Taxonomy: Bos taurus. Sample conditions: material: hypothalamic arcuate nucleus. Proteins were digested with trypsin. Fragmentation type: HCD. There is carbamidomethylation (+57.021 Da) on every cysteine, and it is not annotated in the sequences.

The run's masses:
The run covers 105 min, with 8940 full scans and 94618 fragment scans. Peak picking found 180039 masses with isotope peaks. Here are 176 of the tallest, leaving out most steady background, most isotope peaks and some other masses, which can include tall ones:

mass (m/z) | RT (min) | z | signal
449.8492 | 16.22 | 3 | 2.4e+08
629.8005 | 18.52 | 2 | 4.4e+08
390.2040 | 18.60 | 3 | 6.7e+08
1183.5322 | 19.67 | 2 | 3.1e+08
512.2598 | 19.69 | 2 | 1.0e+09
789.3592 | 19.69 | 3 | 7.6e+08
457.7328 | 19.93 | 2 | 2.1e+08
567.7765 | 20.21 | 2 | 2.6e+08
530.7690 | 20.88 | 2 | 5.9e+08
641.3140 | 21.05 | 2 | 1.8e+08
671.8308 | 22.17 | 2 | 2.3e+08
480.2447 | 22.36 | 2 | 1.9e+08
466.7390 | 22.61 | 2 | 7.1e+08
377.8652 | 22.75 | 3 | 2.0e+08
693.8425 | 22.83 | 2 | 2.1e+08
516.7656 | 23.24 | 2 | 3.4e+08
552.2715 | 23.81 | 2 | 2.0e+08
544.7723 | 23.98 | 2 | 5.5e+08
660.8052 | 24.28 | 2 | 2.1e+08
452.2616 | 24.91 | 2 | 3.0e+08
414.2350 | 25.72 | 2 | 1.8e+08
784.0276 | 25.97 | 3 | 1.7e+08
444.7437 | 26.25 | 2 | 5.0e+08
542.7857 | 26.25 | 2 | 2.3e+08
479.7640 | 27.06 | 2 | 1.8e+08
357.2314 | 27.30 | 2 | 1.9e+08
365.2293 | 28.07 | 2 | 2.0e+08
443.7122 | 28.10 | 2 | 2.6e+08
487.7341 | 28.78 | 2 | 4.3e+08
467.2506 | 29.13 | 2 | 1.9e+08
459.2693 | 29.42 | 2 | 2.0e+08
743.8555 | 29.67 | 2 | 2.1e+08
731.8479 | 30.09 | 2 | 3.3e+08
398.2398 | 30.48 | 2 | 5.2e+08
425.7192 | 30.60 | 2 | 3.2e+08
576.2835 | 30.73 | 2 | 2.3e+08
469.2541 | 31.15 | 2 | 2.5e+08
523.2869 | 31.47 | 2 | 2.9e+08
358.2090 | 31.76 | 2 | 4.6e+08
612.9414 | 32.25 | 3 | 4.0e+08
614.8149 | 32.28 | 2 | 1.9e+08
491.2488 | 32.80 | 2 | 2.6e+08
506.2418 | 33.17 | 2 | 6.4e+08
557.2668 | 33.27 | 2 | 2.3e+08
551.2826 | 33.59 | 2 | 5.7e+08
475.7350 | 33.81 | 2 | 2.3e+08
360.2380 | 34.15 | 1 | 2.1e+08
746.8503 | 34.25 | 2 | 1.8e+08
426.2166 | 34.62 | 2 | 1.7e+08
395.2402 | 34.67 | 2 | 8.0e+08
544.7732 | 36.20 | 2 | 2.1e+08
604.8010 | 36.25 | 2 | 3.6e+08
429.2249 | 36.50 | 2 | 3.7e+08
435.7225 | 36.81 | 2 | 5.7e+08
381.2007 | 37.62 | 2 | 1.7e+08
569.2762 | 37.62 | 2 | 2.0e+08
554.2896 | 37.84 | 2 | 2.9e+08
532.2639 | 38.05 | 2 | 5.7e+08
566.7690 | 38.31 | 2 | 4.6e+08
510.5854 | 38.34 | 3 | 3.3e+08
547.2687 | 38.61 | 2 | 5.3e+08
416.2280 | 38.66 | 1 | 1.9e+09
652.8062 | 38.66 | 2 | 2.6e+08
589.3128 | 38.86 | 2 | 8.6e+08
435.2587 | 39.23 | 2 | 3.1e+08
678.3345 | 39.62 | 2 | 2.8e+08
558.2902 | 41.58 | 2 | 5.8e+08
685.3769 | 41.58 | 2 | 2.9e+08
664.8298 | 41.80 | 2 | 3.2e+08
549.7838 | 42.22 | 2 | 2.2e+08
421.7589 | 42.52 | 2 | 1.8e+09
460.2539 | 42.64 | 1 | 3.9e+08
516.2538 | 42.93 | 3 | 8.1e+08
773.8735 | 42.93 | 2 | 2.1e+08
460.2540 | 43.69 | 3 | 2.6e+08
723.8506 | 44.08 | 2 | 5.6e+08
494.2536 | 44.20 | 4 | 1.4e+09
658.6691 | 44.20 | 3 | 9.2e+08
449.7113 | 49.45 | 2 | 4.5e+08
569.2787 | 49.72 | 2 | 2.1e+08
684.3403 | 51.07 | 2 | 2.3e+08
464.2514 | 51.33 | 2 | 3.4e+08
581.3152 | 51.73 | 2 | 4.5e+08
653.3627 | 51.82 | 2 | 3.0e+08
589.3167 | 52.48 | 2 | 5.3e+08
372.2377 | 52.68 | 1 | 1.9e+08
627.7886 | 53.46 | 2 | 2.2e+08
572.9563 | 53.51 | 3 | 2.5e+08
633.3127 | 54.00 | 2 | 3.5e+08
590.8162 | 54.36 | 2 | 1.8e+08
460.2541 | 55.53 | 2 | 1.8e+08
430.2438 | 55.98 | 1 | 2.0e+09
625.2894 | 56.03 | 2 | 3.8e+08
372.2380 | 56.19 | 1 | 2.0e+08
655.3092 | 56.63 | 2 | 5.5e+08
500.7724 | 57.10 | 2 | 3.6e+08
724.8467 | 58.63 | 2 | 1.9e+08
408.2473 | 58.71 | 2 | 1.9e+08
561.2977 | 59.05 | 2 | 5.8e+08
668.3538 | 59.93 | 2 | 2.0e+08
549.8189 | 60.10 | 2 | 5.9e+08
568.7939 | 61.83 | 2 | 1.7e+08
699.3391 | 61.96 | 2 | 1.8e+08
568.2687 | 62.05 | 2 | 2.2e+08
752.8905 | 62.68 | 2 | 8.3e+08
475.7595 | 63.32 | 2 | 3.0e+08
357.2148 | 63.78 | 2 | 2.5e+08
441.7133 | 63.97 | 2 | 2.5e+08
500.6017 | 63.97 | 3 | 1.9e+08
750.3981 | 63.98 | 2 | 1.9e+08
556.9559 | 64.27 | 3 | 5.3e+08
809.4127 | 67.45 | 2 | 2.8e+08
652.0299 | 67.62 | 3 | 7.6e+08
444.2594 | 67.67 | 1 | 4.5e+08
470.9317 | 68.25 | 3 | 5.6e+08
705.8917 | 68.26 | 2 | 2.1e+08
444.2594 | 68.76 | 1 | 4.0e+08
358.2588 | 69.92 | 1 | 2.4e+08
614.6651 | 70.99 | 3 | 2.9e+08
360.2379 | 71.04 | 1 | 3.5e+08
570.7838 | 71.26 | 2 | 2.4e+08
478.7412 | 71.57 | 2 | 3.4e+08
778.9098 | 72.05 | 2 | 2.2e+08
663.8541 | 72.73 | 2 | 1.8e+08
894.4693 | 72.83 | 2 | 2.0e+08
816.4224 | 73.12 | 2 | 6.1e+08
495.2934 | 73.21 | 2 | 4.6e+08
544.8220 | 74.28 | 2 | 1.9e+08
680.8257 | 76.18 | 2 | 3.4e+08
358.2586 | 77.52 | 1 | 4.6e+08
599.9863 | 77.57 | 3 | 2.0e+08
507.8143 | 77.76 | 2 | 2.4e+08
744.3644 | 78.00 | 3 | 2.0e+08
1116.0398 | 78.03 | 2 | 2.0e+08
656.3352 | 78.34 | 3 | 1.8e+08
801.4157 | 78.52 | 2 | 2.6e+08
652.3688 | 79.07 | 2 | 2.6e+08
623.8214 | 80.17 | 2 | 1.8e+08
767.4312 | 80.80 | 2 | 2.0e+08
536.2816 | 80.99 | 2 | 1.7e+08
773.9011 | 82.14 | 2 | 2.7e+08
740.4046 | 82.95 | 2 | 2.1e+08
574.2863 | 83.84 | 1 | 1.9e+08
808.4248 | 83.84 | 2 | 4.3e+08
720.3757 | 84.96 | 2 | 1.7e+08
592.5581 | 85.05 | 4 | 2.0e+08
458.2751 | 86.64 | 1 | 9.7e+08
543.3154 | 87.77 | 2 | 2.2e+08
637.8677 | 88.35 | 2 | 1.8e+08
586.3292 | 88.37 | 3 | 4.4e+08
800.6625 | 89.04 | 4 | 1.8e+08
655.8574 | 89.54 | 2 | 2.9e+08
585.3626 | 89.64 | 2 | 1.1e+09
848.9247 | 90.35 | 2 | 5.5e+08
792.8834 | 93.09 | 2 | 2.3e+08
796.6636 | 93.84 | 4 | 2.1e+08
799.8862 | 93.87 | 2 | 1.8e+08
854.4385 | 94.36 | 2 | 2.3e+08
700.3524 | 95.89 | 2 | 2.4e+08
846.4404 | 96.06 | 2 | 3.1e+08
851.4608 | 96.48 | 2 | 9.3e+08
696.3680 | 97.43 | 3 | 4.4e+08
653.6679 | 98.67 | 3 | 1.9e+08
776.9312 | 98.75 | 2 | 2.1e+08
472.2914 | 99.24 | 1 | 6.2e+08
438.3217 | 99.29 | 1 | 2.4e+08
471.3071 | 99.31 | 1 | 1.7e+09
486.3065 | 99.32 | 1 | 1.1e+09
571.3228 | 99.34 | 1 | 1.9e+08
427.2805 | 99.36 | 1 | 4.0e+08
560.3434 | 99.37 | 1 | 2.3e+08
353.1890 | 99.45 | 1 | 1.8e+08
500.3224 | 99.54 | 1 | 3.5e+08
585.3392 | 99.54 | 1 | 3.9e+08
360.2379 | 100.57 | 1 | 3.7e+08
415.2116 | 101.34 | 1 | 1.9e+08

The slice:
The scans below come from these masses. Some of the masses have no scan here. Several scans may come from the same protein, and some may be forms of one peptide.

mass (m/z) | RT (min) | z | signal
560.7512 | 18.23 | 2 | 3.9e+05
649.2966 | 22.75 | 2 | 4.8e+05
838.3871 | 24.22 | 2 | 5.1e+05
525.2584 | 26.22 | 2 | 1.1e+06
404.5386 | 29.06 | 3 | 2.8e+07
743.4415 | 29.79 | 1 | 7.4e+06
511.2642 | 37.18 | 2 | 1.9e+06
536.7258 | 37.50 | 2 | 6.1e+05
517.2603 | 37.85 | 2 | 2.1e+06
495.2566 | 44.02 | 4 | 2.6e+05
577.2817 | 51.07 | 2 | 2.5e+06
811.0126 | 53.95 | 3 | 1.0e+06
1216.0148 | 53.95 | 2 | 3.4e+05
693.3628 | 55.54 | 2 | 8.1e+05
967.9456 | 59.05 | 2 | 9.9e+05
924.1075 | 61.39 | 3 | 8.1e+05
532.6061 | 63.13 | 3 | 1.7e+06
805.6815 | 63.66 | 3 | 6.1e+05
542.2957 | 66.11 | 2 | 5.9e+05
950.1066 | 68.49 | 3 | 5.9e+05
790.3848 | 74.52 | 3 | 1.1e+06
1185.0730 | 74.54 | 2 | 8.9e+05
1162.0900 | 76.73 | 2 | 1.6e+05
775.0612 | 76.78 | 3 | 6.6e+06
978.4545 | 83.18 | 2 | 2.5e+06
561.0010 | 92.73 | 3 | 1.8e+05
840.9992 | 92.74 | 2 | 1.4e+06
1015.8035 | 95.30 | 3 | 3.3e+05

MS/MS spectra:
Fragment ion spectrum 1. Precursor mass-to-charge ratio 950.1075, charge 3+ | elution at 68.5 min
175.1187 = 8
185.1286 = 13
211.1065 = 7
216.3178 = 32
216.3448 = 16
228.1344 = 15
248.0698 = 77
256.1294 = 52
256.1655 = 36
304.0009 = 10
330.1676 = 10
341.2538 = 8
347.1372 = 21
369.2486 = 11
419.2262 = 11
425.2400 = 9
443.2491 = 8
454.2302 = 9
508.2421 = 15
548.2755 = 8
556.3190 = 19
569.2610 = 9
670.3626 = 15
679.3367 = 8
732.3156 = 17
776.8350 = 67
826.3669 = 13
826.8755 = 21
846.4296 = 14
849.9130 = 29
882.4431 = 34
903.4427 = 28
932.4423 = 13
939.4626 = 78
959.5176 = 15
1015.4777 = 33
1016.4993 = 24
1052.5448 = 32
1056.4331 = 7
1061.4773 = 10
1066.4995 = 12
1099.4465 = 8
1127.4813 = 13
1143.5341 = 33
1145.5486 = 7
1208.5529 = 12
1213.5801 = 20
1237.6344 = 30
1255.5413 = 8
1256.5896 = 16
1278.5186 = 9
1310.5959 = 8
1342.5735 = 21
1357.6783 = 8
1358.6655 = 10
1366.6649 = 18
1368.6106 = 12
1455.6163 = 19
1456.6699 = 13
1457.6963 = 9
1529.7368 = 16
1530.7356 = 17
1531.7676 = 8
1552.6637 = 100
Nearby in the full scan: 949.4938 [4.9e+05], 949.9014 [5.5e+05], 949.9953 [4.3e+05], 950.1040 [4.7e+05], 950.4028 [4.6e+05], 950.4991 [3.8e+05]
Peak assignments: 1015.48 = y9, 508.24 = y9^2, 1143.53 = y11 +GA, 1357.68 = y13 +TI, 679.34 = y13^2, 1310.60 = y25^2, 228.13 = b2 +VQ, 211.11 = b2-NH3
Top hit: VQDDGGADQNYDIVTIGAPAAHCQGFK with an M+1 precursor, probability 60%
Source protein: Inositol polyphosphate-4-phosphatase type I A (INPP4A, A0A3Q1MZG3), if the peptide is right

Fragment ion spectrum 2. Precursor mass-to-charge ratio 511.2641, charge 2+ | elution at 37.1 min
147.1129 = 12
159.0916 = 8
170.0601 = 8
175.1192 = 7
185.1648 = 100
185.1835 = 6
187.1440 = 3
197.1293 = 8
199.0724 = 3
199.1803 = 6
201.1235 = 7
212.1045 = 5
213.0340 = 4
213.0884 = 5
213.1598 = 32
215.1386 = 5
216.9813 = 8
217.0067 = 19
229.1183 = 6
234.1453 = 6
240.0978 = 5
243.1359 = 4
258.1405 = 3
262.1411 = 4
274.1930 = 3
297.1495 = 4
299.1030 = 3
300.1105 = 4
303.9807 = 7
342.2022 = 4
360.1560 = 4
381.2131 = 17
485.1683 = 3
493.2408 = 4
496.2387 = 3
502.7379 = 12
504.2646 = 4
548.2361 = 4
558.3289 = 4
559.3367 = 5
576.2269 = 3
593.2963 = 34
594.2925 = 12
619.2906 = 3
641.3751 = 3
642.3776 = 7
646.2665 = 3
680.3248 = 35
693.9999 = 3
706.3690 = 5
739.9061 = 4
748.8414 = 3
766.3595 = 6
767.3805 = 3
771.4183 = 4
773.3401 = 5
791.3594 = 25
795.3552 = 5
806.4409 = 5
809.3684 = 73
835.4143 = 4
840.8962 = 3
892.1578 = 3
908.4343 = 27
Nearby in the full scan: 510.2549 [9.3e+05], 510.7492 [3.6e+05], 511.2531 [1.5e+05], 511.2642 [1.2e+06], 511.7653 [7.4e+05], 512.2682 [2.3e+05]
Peak assignments: 147.11 = y1 +K, 234.15 = y2 +S, 381.21 = y3 +F, 496.24 = y4 +D, 593.30 = y5 +P, 297.15 = y5^2, 680.32 = y6 +S, 809.37 = y7 +E, 908.43 = y8 +V, 213.16 = b2 +IV, 342.20 = b3 +E, 791.36 = y7-H2O, 185.16 = a2, 201.12 = int VE-CO, 213.09 = int PD, 229.12 = int VE, 360.16 = int PDF
Top hit: IVESPDFSK, probability 99%
Source protein: SEC23-interacting protein (SEC23IP, A0AAA9TNE8)

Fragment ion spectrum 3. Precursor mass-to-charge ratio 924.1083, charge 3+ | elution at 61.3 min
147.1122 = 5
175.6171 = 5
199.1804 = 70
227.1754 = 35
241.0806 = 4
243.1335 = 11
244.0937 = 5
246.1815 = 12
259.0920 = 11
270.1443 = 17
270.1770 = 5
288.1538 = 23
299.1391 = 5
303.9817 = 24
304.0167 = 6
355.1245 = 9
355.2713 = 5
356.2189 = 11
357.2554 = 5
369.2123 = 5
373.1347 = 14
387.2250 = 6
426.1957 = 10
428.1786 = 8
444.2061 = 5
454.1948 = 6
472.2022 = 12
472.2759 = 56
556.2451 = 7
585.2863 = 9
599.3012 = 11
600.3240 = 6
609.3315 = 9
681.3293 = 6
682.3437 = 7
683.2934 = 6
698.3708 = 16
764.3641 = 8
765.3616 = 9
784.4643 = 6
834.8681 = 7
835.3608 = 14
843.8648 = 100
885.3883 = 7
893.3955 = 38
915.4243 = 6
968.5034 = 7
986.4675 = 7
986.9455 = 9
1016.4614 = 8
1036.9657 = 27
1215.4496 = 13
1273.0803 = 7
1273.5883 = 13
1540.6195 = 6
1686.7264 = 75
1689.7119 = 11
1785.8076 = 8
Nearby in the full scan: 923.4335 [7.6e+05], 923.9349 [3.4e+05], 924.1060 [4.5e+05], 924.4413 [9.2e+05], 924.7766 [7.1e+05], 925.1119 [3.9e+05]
Peak assignments: 147.11 = y1 +K, 246.18 = y2 +V, 472.28 = y4 +PE, 609.33 = y5 +H, 1016.46 = y8 +DEY, 1686.73 = y14, 843.86 = y14^2, 1785.81 = y15 +V, 893.40 = y15^2, 986.47 = y17^2 +SV, 1036.97 = y18^2 +T, 227.18 = b2 +II, 356.22 = b3 +E, 599.30 = b5 +EN, 698.37 = b6 +V, 834.87 = y14-H2O^2, 835.36 = y14-NH3^2, 968.50 = b9-NH3, 199.18 = a2, 241.08 = int EE-H2O, 243.13 = int IE, 244.09 = int EN, 259.09 = int EE, 270.14 = int VTS-H2O, 288.15 = int VTS, 355.12 = int EEN-H2O, 373.13 = int EEN, 387.23 = int VTSV, 428.18 = int PSNE, 444.21 = int ENVT, 472.20 = int EENV
Top hit: IIEENVTSVVPSNEQDDEYHPEVK, probability 99%
Source protein: non-specific serine/threonine protein kinase (SRPK2, A0A3Q1MH41)

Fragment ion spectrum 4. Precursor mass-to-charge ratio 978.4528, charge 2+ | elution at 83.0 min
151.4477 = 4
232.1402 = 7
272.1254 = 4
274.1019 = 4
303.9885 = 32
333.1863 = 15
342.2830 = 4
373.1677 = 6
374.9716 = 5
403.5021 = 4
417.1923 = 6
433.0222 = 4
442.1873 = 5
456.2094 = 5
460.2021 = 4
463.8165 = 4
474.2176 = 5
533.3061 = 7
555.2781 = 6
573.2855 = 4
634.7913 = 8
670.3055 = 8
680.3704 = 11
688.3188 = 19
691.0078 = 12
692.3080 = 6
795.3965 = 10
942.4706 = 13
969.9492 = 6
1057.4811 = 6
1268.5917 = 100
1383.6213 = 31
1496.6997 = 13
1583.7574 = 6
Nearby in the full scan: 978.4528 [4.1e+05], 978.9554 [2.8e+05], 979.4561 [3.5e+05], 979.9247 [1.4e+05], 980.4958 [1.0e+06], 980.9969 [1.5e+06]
Peak assignments: 232.14 = y2 +GR, 333.19 = y3 +T, 533.31 = y5 +TV, 680.37 = y6 +F, 795.40 = y7 +D, 942.47 = y8 +F, 1057.48 = y9 +D, 1268.59 = y11 +PN, 634.79 = y11^2, 1383.62 = y12 +D, 692.31 = y12^2, 1496.70 = y13 +L, 1583.76 = y14 +S, 272.13 = b3 +VGD, 373.17 = b4 +T, 460.20 = b5 +S, 573.29 = b6 +L, 688.32 = b7 +D, 442.19 = b5-H2O, 555.28 = b6-H2O, 670.31 = b7-H2O, 969.95 = prec-NH3^2, 274.10 = int GDT
Top hit: VGDTSLDPNDFDFTVTGR, probability 99%
Source protein: Methyl-CpG-binding protein 2 (MECP2, A0AAA9RUJ0)

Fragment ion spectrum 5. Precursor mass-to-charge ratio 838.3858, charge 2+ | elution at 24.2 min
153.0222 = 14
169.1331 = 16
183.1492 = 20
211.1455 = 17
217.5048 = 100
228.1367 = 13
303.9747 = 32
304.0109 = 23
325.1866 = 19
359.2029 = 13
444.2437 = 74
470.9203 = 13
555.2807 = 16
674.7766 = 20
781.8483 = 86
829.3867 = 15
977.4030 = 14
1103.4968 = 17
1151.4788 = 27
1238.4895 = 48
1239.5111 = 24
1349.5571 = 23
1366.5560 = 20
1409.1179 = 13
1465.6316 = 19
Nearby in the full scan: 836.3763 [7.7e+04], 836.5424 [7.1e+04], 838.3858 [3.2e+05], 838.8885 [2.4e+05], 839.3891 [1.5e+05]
Peak assignments: 444.24 = y4, 977.40 = y9, 1151.48 = y11 +SS, 1238.49 = y12 +S, 1366.56 = y13 +Q, 1465.63 = y14 +V, 781.85 = y15^2 +P, 211.15 = b2 +IP, 1103.50 = b11, 555.28 = y5-H2O, 1349.56 = y13-NH3, 674.78 = y13-H2O^2, 183.15 = a2, 829.39 = prec-H2O^2, 228.14 = int VQ, 325.19 = int PVQ
Top hit: IPVQSSSDSSDEPAEK, probability 99%
Source protein: ARB2 cotranscriptional regulator A (ARB2A, A0A3Q1NM09)

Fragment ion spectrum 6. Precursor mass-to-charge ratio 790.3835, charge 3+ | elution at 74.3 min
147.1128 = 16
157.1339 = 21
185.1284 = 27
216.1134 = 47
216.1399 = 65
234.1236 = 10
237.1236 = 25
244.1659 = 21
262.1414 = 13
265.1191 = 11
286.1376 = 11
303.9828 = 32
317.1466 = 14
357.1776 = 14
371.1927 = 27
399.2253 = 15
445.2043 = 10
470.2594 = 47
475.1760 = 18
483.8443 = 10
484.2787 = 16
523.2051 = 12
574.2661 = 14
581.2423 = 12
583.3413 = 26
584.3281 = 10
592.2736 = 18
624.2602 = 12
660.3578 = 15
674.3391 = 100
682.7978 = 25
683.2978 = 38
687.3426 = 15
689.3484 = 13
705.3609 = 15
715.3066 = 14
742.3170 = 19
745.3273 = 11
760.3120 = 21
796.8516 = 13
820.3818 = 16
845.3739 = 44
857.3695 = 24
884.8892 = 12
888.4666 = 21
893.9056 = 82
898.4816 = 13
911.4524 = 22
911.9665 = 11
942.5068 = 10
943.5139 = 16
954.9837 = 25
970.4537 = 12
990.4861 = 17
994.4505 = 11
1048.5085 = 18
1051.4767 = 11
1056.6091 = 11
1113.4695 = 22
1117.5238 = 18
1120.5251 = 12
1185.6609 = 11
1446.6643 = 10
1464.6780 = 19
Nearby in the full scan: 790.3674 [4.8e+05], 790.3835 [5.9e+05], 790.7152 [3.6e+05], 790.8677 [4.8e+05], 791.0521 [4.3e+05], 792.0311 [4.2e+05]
Peak assignments: 147.11 = y1 +K, 262.14 = y2 +D, 674.34 = y6, 888.47 = y8 +TI, 1048.51 = y9 +C, 796.85 = y14^2, 845.37 = y15^2 +P, 893.91 = y16^2 +P, 185.13 = b2 +AI, 399.23 = b4 +VD, 470.26 = b5 +A, 583.34 = b6 +L, 884.89 = y16-H2O^2, 157.13 = a2, 286.14 = int VDA, 581.24 = int PPPCE
Top hit: AIVDALPPPCESACTIPTDVDK, probability 99%
Source protein: Inorganic pyrophosphatase (PPA1, P37980)

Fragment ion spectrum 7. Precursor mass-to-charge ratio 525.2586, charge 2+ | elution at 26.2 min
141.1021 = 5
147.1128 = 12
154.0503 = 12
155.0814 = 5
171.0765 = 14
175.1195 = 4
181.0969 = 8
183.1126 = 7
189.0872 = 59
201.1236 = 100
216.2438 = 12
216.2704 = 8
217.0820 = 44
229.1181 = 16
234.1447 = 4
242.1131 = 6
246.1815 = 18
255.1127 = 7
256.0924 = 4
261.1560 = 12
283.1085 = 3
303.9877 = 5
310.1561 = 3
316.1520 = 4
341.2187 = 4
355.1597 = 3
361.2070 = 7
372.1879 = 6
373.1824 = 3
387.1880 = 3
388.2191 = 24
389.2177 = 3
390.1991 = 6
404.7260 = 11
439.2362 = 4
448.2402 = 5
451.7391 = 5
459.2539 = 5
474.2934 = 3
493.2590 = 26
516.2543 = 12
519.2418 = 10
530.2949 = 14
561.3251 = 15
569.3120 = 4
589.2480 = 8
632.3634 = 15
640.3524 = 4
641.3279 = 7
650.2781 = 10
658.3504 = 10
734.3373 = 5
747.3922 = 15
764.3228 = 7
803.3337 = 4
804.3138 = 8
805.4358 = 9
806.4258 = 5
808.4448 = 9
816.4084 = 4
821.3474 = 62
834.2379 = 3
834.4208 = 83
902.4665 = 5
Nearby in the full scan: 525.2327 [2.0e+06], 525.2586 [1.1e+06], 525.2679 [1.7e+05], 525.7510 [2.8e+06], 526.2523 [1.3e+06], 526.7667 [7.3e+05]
Peak assignments: 147.11 = y1 +K, 234.14 = y2 +S, 388.22 = y4 +PG, 459.25 = y5 +A, 530.29 = y6 +A, 658.35 = y7 +Q, 902.47 = y9 +PF, 451.74 = y9^2, 641.33 = y7-NH3, 181.10 = b2-CH4SO, 493.26 = prec-CH4SO^2, 516.25 = prec-H2O^2
Top hit: M(+15.99)PFQAAPGSK, probability 90%
Source protein: Methyl-CpG-binding protein 2 (MECP2, A0AAA9RUJ0)
Another precursor seems to contribute: DLGNMEENK (2+, m/z 525.23): 229.12 = b2, 261.16 = y2, 390.20 = y3, 519.24 = y4, 650.28 = y5, 764.32 = y6, 821.35 = y7

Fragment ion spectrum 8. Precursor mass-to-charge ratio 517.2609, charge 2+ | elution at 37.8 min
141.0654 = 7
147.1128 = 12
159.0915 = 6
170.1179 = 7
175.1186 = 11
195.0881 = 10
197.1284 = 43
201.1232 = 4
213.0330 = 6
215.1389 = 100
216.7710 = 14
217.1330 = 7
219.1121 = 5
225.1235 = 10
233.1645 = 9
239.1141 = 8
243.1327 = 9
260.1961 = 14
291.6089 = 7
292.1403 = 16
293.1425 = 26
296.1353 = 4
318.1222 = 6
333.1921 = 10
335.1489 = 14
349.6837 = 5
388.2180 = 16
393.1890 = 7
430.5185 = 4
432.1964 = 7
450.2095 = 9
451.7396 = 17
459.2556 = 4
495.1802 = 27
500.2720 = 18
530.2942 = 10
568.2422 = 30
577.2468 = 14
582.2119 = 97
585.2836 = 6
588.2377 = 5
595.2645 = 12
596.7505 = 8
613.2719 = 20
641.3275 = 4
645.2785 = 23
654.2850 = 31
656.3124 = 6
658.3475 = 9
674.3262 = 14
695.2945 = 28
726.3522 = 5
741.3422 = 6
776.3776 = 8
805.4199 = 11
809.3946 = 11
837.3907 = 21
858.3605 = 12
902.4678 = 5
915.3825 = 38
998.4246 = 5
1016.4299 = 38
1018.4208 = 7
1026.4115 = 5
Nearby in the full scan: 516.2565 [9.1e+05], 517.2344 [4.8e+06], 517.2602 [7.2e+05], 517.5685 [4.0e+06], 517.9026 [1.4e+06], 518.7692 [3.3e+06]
Against scan 7, the neutral mass is about 16.00 Da lighter. Shared peaks include that scan's y1, y4, y5, y6, y7, y9 and y9^2.
Peak assignments: 147.11 = y1 +K, 388.22 = y4 +PGS, 459.26 = y5 +A, 530.29 = y6 +A, 658.35 = y7 +Q, 805.42 = y8 +F, 902.47 = y9 +P, 451.74 = y9^2, 641.33 = y7-NH3
Top hit: MPFQAAPGSK, probability 90%
Source protein: Methyl-CpG-binding protein 2 (MECP2, A0AAA9RUJ0)
Another precursor seems to contribute: ELPGHTGYLSCCR (3+, m/z 517.23): 175.12 = y1, 243.13 = b2, 335.15 = y2, 495.18 = y3, 582.21 = y4, 695.29 = y5, 858.36 = y6, 915.38 = y7, 1016.43 = y8

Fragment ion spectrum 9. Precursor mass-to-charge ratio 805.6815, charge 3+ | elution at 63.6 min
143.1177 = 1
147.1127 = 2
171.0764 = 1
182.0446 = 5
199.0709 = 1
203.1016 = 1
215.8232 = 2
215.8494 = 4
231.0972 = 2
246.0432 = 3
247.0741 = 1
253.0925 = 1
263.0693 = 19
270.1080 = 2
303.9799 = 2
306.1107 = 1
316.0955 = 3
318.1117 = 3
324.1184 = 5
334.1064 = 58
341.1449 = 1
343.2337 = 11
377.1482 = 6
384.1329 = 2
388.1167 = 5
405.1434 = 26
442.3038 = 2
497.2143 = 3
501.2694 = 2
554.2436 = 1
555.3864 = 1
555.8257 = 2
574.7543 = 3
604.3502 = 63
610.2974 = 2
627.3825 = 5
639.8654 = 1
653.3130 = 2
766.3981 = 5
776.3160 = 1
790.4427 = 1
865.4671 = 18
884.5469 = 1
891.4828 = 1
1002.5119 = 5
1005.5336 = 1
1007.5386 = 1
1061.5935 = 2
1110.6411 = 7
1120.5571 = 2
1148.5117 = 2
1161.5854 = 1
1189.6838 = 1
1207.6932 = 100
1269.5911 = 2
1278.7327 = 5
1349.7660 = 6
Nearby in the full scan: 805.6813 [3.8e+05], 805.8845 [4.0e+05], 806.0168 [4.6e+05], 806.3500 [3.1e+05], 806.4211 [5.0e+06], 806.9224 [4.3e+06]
Peak assignments: 147.11 = y1 +K, 501.27 = y5, 776.32 = y7 +CD, 1148.51 = y10 +PFQ, 574.75 = y10^2, 143.12 = a2
Top hit: GISCMNTTVSESPFQCDPDAAK, probability 60%
Source protein: Inorganic pyrophosphatase (PPA1, P37980), if the peptide is right
Another precursor seems to contribute: DM(+15.99)AAPPETEVIVPVK (2+, m/z 806.42): 263.07 = b2, 334.11 = b3, 343.23 = y3, 405.14 = b4, 442.30 = y4, 555.39 = y5, 884.55 = y8, 1110.64 = y10, 1207.69 = y11, 1278.73 = y12, 1349.77 = y13

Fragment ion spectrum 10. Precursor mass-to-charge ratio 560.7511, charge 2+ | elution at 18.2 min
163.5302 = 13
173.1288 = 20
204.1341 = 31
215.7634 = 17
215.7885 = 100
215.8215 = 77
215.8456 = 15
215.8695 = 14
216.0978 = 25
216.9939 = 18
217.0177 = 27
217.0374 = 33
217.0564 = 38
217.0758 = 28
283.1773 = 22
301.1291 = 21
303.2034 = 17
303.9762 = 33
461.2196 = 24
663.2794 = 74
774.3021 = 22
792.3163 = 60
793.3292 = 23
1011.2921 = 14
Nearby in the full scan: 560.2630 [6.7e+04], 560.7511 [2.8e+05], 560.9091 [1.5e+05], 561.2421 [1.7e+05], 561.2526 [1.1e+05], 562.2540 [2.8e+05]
Peak assignments: 461.22 = y4, 663.28 = y6 +SD, 792.32 = y7 +E, 216.10 = b3 +AGS, 774.30 = y7-H2O
Top hit: AGSLESDGCPK, probability 90%
Source protein: Methyl-CpG-binding protein 2 (MECP2, A0AAA9RUJ0)

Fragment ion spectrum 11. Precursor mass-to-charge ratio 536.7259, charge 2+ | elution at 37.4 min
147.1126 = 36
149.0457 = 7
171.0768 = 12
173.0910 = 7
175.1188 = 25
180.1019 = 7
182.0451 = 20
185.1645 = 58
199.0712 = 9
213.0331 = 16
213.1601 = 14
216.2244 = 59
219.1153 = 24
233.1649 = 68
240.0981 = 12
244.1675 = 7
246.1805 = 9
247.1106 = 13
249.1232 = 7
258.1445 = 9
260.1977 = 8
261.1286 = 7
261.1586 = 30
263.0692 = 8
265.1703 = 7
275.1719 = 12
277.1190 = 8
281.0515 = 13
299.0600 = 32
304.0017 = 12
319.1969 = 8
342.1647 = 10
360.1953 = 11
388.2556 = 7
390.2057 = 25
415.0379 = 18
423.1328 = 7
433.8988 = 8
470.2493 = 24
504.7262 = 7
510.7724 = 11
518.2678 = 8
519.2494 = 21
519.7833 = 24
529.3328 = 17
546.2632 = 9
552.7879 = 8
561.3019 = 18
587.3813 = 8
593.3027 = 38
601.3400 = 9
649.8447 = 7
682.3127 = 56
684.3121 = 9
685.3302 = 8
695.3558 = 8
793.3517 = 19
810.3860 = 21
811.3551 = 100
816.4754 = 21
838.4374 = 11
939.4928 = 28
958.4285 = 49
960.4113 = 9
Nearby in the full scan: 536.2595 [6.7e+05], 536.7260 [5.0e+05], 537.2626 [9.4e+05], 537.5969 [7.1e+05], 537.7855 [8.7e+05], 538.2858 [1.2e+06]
Peak assignments: 147.11 = y1 +K, 275.17 = y2 +Q, 388.26 = y3 +L, 695.36 = y5 +CF, 810.39 = y6 +D, 263.07 = b2 +DM(+15.99), 258.14 = y2-NH3, 793.35 = y6-NH3, 199.07 = b2-CH4SO, 504.73 = prec-CH4SO^2
Top hit: DM(+15.99)DCFLQK, probability 90%
Source protein: Phosphomannomutase 2 (PMM2, Q3SZJ9)
Another precursor seems to contribute: IFEYESQR (2+, m/z 536.26): 175.12 = y1, 261.16 = b2, 390.21 = b3, 519.25 = y4, 682.31 = b5, 811.36 = y6, 958.43 = y7

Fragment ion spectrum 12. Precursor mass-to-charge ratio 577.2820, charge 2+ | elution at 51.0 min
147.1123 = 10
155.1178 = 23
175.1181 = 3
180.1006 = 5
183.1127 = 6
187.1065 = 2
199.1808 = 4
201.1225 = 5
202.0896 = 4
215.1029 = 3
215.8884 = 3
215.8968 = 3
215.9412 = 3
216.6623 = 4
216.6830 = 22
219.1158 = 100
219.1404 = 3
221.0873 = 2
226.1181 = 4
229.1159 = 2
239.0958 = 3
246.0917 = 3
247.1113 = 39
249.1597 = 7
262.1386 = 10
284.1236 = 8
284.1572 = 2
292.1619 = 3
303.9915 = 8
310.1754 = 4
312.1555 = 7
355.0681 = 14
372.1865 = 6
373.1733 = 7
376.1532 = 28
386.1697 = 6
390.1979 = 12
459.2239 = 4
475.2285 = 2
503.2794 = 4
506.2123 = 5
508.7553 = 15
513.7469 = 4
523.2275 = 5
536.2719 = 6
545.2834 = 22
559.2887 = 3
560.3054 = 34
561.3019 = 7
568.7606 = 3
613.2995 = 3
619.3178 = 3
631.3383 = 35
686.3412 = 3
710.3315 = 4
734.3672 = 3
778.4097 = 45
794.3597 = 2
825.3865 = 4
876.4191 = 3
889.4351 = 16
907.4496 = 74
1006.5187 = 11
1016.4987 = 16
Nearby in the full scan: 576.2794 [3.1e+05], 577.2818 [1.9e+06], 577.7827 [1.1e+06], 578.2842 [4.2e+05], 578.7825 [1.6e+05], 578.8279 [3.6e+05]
Peak assignments: 147.11 = y1 +K, 262.14 = y2 +D, 390.20 = y3 +Q, 503.28 = y4 +L, 560.31 = y5 +G, 631.34 = y6 +A, 778.41 = y7 +F, 907.45 = y8 +E, 1006.52 = y9 +V, 247.11 = b2 +M(+15.99)V, 376.15 = b3 +E, 523.23 = b4 +F, 372.19 = y3-H2O, 373.17 = y3-NH3, 889.44 = y8-H2O, 183.11 = b2-CH4SO, 312.16 = b3-CH4SO, 459.22 = b4-CH4SO, 219.12 = a2, 545.28 = prec-CH4SO^2, 568.76 = prec-NH3^2, 201.12 = int VE-CO, 229.12 = int VE
Top hit: M(+15.99)VEFAGLQDK, probability 99%
Source protein: Catechol O-methyltransferase (COMT, A7MBI7)

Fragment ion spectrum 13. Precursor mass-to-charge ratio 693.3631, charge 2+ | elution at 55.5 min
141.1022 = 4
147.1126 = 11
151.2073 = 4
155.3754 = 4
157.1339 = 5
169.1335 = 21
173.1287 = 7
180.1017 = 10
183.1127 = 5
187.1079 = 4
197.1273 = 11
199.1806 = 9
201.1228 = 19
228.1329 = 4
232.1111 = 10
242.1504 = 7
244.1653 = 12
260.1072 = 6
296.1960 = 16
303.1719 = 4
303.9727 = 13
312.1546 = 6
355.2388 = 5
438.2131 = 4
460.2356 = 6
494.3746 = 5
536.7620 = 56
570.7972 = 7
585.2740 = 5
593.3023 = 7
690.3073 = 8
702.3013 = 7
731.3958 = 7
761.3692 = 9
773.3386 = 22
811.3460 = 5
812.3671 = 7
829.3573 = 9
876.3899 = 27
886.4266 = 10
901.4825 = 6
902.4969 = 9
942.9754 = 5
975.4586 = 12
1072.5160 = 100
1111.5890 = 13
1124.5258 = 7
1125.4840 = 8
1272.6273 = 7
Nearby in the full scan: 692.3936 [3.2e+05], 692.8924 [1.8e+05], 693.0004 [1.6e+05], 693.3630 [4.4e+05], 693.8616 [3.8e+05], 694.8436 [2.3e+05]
Peak assignments: 147.11 = y1 +K, 244.17 = y2 +P, 460.24 = y4 +SE, 761.37 = y7 +ATE, 876.39 = y8 +D, 975.46 = y9 +V, 1072.52 = y10 +P, 536.76 = y10^2, 593.30 = y11^2 +I, 1272.63 = y12 +S, 201.12 = b2 +IS, 183.11 = b2-H2O, 296.20 = b3-H2O, 173.13 = a2, 169.13 = int PV-CO, 197.13 = int PV, 312.15 = int PVD
Top hit: ISIPVDATESEPK, probability 99%
Source protein: ARB2 cotranscriptional regulator A (ARB2A, A0A3Q1NM09)

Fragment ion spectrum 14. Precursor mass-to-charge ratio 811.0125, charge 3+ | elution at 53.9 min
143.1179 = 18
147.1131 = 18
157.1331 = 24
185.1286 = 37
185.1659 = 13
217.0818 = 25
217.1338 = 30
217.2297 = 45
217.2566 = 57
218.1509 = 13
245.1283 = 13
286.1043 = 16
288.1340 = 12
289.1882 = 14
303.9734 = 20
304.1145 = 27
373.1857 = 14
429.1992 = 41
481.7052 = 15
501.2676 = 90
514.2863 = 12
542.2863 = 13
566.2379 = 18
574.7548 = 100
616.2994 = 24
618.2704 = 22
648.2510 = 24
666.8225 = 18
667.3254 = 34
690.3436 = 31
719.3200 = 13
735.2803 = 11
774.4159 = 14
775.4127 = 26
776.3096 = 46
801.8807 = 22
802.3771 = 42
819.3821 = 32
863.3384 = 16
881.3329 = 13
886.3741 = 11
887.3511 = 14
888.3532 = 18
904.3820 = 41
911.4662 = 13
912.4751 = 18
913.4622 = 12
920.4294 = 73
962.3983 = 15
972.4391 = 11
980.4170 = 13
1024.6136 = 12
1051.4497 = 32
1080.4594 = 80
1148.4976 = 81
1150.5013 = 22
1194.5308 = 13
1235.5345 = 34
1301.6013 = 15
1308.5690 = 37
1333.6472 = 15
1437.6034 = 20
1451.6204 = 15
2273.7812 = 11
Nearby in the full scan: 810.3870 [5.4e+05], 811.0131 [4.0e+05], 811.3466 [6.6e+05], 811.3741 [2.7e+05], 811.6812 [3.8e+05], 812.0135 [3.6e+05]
Peak assignments: 147.11 = y1 +K, 218.15 = y2 +A, 289.19 = y3 +A, 501.27 = y5 +PD, 616.30 = y6 +D, 776.31 = y7 +C, 904.38 = y8 +Q, 1051.45 = y9 +F, 1148.50 = y10 +P, 574.75 = y10^2, 1235.53 = y11 +S, 618.27 = y11^2, 1451.62 = y13 +SE, 881.33 = b8, 980.42 = b9 +V, 886.37 = y8-H2O, 887.35 = y8-NH3, 566.24 = y10-NH3^2, 863.34 = b8-H2O, 962.40 = b9-H2O, 143.12 = a2, 286.10 = int SES-H2O, 304.11 = int SES, 373.19 = int PFQ
Top hit: GISCM(+15.99)NTTVSESPFQCDPDAAK, probability 99%
Source protein: Inorganic pyrophosphatase (PPA1, P37980)

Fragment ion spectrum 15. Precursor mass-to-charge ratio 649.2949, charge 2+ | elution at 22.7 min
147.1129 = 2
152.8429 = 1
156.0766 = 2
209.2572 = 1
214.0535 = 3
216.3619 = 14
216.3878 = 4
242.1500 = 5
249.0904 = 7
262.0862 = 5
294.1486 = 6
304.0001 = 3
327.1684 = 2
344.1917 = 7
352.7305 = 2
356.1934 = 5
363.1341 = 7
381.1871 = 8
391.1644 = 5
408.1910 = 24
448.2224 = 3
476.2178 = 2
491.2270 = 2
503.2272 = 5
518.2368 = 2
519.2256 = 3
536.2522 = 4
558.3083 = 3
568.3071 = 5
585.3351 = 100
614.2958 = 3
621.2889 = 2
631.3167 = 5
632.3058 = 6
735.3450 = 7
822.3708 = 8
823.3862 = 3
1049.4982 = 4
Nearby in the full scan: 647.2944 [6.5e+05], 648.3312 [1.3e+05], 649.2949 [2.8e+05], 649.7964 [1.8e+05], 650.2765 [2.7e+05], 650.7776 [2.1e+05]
Peak assignments: 156.08 = y1 +H, 381.19 = y3 +PQ, 735.35 = y6 +PEQ, 822.37 = y7 +S, 1049.50 = y9 +NI, 249.09 = b2 +TM(+15.99), 363.13 = b3 +N, 476.22 = b4 +I, 448.22 = a4
Top hit: TM(+15.99)NISPEQPQH, probability 99%
Source protein: SEC23-interacting protein (SEC23IP, A0AAA9TNE8)

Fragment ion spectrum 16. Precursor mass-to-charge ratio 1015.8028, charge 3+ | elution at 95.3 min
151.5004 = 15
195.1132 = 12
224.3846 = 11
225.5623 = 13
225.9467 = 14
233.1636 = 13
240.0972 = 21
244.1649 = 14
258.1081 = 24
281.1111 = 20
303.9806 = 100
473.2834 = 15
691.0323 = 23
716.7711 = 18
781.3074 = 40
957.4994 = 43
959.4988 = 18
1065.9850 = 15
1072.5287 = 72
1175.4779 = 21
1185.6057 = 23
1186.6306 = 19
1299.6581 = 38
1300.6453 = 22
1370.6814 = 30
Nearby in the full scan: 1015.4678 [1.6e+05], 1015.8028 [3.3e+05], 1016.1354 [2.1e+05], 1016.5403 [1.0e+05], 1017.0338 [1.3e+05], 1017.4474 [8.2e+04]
Peak assignments: 244.16 = y2 +PK, 957.50 = y8, 1072.53 = y9 +D, 1185.61 = y10 +I, 1299.66 = y11 +N, 1370.68 = y12 +A, 1175.48 = b10, 781.31 = b13^2 +EQE, 240.10 = int EQ-H2O, 258.11 = int EQ
Top hit: ENTEKDEDDVEQELANIDPTWIESPK with an M+1 precursor, probability 90%
Source protein: non-specific serine/threonine protein kinase (SRPK2, A0A3Q1MH41)

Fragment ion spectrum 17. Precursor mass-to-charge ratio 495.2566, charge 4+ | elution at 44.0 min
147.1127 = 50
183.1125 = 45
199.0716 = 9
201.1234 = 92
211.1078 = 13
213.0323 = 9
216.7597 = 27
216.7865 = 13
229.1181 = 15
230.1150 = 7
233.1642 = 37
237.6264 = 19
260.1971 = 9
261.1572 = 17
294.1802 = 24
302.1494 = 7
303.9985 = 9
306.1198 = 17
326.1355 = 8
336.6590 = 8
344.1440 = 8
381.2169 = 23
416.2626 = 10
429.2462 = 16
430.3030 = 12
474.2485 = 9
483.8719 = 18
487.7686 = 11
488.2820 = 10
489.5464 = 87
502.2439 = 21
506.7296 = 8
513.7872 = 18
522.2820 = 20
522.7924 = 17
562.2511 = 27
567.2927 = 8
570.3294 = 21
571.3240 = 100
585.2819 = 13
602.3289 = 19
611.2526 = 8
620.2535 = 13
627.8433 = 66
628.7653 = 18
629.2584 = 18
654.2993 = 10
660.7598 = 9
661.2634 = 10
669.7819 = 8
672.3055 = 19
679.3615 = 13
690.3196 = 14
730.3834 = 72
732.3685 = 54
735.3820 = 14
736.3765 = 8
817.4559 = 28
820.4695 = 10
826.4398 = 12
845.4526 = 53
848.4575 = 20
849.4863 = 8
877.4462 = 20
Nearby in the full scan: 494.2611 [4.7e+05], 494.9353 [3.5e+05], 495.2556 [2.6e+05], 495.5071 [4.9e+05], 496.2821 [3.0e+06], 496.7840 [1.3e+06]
Peak assignments: 147.11 = y1 +K, 294.18 = y2 +F, 522.79 = y9^2, 571.32 = y10^2 +P, 381.22 = y10^3, 679.36 = y12^2 +SE, 513.79 = y9-H2O^2, 306.12 = b3-H2O, 502.24 = b5-H2O, 302.15 = b6-H2O^2, 690.32 = b7-H2O, 429.25 = int PAIF
Top hit: EGHPVTSEPSRPEPAIFK, probability 90%
Source protein: Thiosulfate sulfurtransferase (TST, P00586)

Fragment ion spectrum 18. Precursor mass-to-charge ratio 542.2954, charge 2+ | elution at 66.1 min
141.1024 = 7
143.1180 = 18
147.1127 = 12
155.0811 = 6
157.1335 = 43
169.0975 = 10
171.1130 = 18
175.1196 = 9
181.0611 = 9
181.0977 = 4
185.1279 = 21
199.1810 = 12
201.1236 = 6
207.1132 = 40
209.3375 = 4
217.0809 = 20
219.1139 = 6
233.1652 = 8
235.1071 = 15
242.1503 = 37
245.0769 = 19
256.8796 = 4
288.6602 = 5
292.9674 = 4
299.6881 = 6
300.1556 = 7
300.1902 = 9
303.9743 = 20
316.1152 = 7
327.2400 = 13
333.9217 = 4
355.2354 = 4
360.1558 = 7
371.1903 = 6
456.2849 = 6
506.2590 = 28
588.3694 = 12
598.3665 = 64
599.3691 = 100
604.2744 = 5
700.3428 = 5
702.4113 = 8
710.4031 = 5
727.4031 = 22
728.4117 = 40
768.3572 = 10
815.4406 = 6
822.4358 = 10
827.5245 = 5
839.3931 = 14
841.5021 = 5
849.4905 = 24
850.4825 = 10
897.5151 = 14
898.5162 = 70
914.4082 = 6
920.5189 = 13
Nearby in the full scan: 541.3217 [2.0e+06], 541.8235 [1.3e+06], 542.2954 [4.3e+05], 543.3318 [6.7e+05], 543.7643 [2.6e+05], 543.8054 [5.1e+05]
Peak assignments: 147.11 = y1 +K, 588.37 = y5, 702.41 = y6 +N, 849.49 = y7 +F, 920.52 = y8 +A, 235.11 = b2 +YA, 207.11 = a2
Top hit: YAFNSLQLK, probability 90%
Source protein: Inositol polyphosphate-4-phosphatase type I A (INPP4A, A0A3Q1MZG3)
Another precursor seems to contribute: DEAFDPFDK (2+, m/z 542.23): 245.08 = b2, 316.12 = b3, 506.26 = y4, 768.36 = y6, 839.39 = y7

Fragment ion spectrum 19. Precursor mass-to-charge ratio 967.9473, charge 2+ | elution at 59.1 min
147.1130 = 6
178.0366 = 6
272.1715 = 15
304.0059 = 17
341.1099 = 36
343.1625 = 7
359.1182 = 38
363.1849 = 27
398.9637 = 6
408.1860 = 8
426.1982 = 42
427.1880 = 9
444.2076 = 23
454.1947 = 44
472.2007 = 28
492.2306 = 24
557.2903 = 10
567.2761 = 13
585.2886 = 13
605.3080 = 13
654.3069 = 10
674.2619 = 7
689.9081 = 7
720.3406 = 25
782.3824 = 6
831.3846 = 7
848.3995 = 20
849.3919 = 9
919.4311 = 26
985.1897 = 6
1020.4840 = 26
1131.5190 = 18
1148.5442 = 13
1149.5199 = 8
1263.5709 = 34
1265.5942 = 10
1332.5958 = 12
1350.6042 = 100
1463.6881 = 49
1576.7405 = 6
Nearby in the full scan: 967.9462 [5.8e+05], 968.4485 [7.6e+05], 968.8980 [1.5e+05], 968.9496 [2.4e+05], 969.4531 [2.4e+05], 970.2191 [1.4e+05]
Peak assignments: 147.11 = y1 +K, 363.18 = y3 +SE, 492.23 = y4 +E, 605.31 = y5 +L, 720.34 = y6 +D, 848.40 = y7 +Q, 919.43 = y8 +A, 1020.48 = y9 +T, 1148.54 = y10 +Q, 1263.57 = y11 +D, 1350.60 = y12 +S, 1463.69 = y13 +L, 359.12 = b4, 472.20 = b5 +I, 585.29 = b6 +L, 1131.52 = y10-NH3, 1332.60 = y12-H2O, 341.11 = b4-H2O, 454.19 = b5-H2O, 567.28 = b6-H2O, 654.31 = b7-H2O, 444.21 = a5, 557.29 = a6, 343.16 = int GGDI
Top hit: EGGDILSDQTAQDLESEK, probability 99%
Source protein: Apoptosis and caspase activation inhibitor (AVEN, E1BMD5)

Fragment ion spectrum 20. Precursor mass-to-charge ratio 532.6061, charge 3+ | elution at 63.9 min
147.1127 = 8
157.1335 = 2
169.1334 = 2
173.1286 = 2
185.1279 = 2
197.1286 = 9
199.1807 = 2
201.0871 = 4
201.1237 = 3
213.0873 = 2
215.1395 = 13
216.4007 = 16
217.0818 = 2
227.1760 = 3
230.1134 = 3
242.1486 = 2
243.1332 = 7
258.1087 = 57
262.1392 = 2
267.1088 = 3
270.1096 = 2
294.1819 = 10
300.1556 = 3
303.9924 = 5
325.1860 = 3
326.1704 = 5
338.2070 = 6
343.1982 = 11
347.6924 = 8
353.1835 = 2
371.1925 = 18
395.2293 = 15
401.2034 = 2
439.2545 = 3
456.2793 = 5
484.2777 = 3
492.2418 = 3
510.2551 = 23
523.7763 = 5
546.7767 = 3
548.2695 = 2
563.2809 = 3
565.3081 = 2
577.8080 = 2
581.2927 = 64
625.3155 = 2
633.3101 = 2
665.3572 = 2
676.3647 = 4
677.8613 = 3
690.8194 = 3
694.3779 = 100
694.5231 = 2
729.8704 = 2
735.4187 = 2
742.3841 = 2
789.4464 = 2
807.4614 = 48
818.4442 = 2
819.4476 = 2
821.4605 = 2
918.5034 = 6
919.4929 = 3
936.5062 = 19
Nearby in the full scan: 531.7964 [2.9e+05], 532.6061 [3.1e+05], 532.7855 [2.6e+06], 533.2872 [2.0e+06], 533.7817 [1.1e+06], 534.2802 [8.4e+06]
Peak assignments: no ion series assigned
Top hit: not identified
Seems to contain ions of: GAEILADTFK (2+, m/z 532.79): 147.11 = y1, 258.11 = b3, 294.18 = y2, 371.19 = b4, 395.23 = y3, 484.28 = b5, 510.26 = y4, 581.29 = y5, 694.38 = y6, 807.46 = y7, 936.51 = y8

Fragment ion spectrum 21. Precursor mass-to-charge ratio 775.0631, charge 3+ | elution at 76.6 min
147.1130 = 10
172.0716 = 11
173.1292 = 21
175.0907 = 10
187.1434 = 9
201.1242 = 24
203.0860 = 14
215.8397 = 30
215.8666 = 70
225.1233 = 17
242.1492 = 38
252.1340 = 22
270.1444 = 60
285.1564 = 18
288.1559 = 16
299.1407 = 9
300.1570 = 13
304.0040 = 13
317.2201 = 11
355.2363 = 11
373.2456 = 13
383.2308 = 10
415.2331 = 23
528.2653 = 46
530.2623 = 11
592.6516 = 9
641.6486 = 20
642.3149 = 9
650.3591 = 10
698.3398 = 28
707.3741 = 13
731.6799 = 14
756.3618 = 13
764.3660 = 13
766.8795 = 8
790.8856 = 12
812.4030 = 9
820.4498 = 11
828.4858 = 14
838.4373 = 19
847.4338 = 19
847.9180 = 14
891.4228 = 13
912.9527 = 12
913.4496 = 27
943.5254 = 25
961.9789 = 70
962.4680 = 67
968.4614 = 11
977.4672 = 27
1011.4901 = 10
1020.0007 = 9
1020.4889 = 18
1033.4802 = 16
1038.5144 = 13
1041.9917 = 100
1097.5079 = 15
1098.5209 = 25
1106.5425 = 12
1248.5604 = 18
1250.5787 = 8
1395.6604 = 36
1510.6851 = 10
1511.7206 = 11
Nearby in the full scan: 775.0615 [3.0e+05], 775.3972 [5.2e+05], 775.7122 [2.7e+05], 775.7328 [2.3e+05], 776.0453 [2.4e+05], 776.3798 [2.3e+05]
Peak assignments: 147.11 = y1 +K, 707.37 = y6, 820.45 = y7 +I, 1098.52 = y9 +YD, 1395.66 = y12 +PAE, 698.34 = y12^2, 1510.69 = y13 +D, 812.40 = y14^2 +L, 913.45 = y16^2 +TT, 961.98 = y17^2 +P, 201.12 = b2 +LS, 288.16 = b3 +S, 270.14 = b3-H2O, 383.23 = b4-H2O, 173.13 = a2, 300.16 = int PTT, 528.27 = int PTTLD
Top hit: LSSLPTTLDPAEYDISSETRK, probability 99%
Source protein: NADH dehydrogenase [ubiquinone] 1 beta subcomplex subunit 4 (NDUFB4, P48305)

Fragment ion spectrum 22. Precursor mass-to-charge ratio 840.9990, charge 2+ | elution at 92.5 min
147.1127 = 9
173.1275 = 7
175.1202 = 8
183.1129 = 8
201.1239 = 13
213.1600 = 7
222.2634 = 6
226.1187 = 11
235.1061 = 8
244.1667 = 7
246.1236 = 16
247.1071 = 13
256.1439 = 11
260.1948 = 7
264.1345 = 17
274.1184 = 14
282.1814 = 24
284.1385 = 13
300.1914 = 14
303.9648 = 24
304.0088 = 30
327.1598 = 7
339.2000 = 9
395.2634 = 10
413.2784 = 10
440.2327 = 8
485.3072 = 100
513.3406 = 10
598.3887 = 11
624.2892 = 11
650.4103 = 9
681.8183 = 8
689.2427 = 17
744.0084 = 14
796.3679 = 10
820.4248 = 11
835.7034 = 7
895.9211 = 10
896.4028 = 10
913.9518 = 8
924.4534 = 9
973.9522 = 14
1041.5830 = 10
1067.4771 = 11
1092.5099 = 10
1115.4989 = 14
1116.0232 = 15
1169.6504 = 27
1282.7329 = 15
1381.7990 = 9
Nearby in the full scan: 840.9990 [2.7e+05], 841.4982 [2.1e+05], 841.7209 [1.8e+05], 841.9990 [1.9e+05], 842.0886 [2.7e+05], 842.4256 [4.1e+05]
Peak assignments: 147.11 = y1 +K, 260.19 = y2 +L, 485.31 = y4 +PQ, 598.39 = y5 +I, 1041.58 = y9, 1169.65 = y11 +GA, 1282.73 = y12 +L, 1381.80 = y13 +V, 201.12 = b2 +VT, 300.19 = b3 +V, 183.11 = b2-H2O, 282.18 = b3-H2O, 173.13 = a2, 339.20 = int IPQ
Top hit: VTVVLGASQDIIPQLK, probability 99%
Source protein: Catechol O-methyltransferase (COMT, A7MBI7)

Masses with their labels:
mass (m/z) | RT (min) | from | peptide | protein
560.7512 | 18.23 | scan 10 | AGSLESDGCPK | MECP2
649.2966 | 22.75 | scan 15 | TM(+15.99)NISPEQPQH | SEC23IP
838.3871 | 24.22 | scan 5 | IPVQSSSDSSDEPAEK | ARB2A
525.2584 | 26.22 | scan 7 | M(+15.99)PFQAAPGSK | MECP2
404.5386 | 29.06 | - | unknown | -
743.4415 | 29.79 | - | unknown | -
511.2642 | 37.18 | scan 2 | IVESPDFSK | SEC23IP
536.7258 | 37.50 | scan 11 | DM(+15.99)DCFLQK | PMM2
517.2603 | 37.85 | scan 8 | MPFQAAPGSK | MECP2
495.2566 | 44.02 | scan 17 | EGHPVTSEPSRPEPAIFK | TST
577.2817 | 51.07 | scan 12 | M(+15.99)VEFAGLQDK | COMT
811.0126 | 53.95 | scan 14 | GISCM(+15.99)NTTVSESPFQCDPDAAK | PPA1
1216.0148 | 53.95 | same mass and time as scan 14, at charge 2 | GISCM(+15.99)NTTVSESPFQCDPDAAK | PPA1
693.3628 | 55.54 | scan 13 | ISIPVDATESEPK | ARB2A
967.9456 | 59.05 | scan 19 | EGGDILSDQTAQDLESEK | AVEN
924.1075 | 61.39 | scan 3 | IIEENVTSVVPSNEQDDEYHPEVK | SRPK2
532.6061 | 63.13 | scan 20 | unknown | -
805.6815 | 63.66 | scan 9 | GISCMNTTVSESPFQCDPDAAK (uncertain) | PPA1, if the peptide is right
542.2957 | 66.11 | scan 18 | YAFNSLQLK | INPP4A
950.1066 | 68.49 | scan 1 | VQDDGGADQNYDIVTIGAPAAHCQGFK with an M+1 precursor (uncertain) | INPP4A, if the peptide is right
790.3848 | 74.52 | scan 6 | AIVDALPPPCESACTIPTDVDK | PPA1
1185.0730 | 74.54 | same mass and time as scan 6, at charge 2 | AIVDALPPPCESACTIPTDVDK | PPA1
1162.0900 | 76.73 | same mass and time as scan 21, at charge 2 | LSSLPTTLDPAEYDISSETRK | NDUFB4
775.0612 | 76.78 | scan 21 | LSSLPTTLDPAEYDISSETRK | NDUFB4
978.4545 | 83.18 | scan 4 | VGDTSLDPNDFDFTVTGR | MECP2
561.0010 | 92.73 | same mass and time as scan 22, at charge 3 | VTVVLGASQDIIPQLK | COMT
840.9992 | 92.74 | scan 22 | VTVVLGASQDIIPQLK | COMT
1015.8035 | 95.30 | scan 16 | ENTEKDEDDVEQELANIDPTWIESPK with an M+1 precursor | SRPK2

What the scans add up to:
- Scans 2 and 15: 2 peptides of SEC23-interacting protein (SEC23IP, A0AAA9TNE8). These scans cover residues 889-897 and 956-966 of its 966 residues.
- Scans 3 and 16: 2 peptides of non-specific serine/threonine protein kinase (SRPK2, A0A3Q1MH41). These scans cover residues 347-370 and 403-428 of its 765 residues.
- Scans 4, 7, 8 and 10: 3 peptides of Methyl-CpG-binding protein 2 (MECP2, A0AAA9RUJ0). These scans cover residues 157-174, 236-245 and 433-443 of its 498 residues.
- Scans 5 and 13: 2 peptides of ARB2 cotranscriptional regulator A (ARB2A, A0A3Q1NM09). These scans cover residues 122-134 and 211-226 of its 416 residues.
- Scans 6 and 14: 2 peptides of Inorganic pyrophosphatase (PPA1, P37980). These scans cover residues 239-282 of its 289 residues. Scan 9 may belong here too.
- Scans 12 and 22: 2 peptides of Catechol O-methyltransferase (COMT, A7MBI7). These scans cover residues 153-178 of its 272 residues.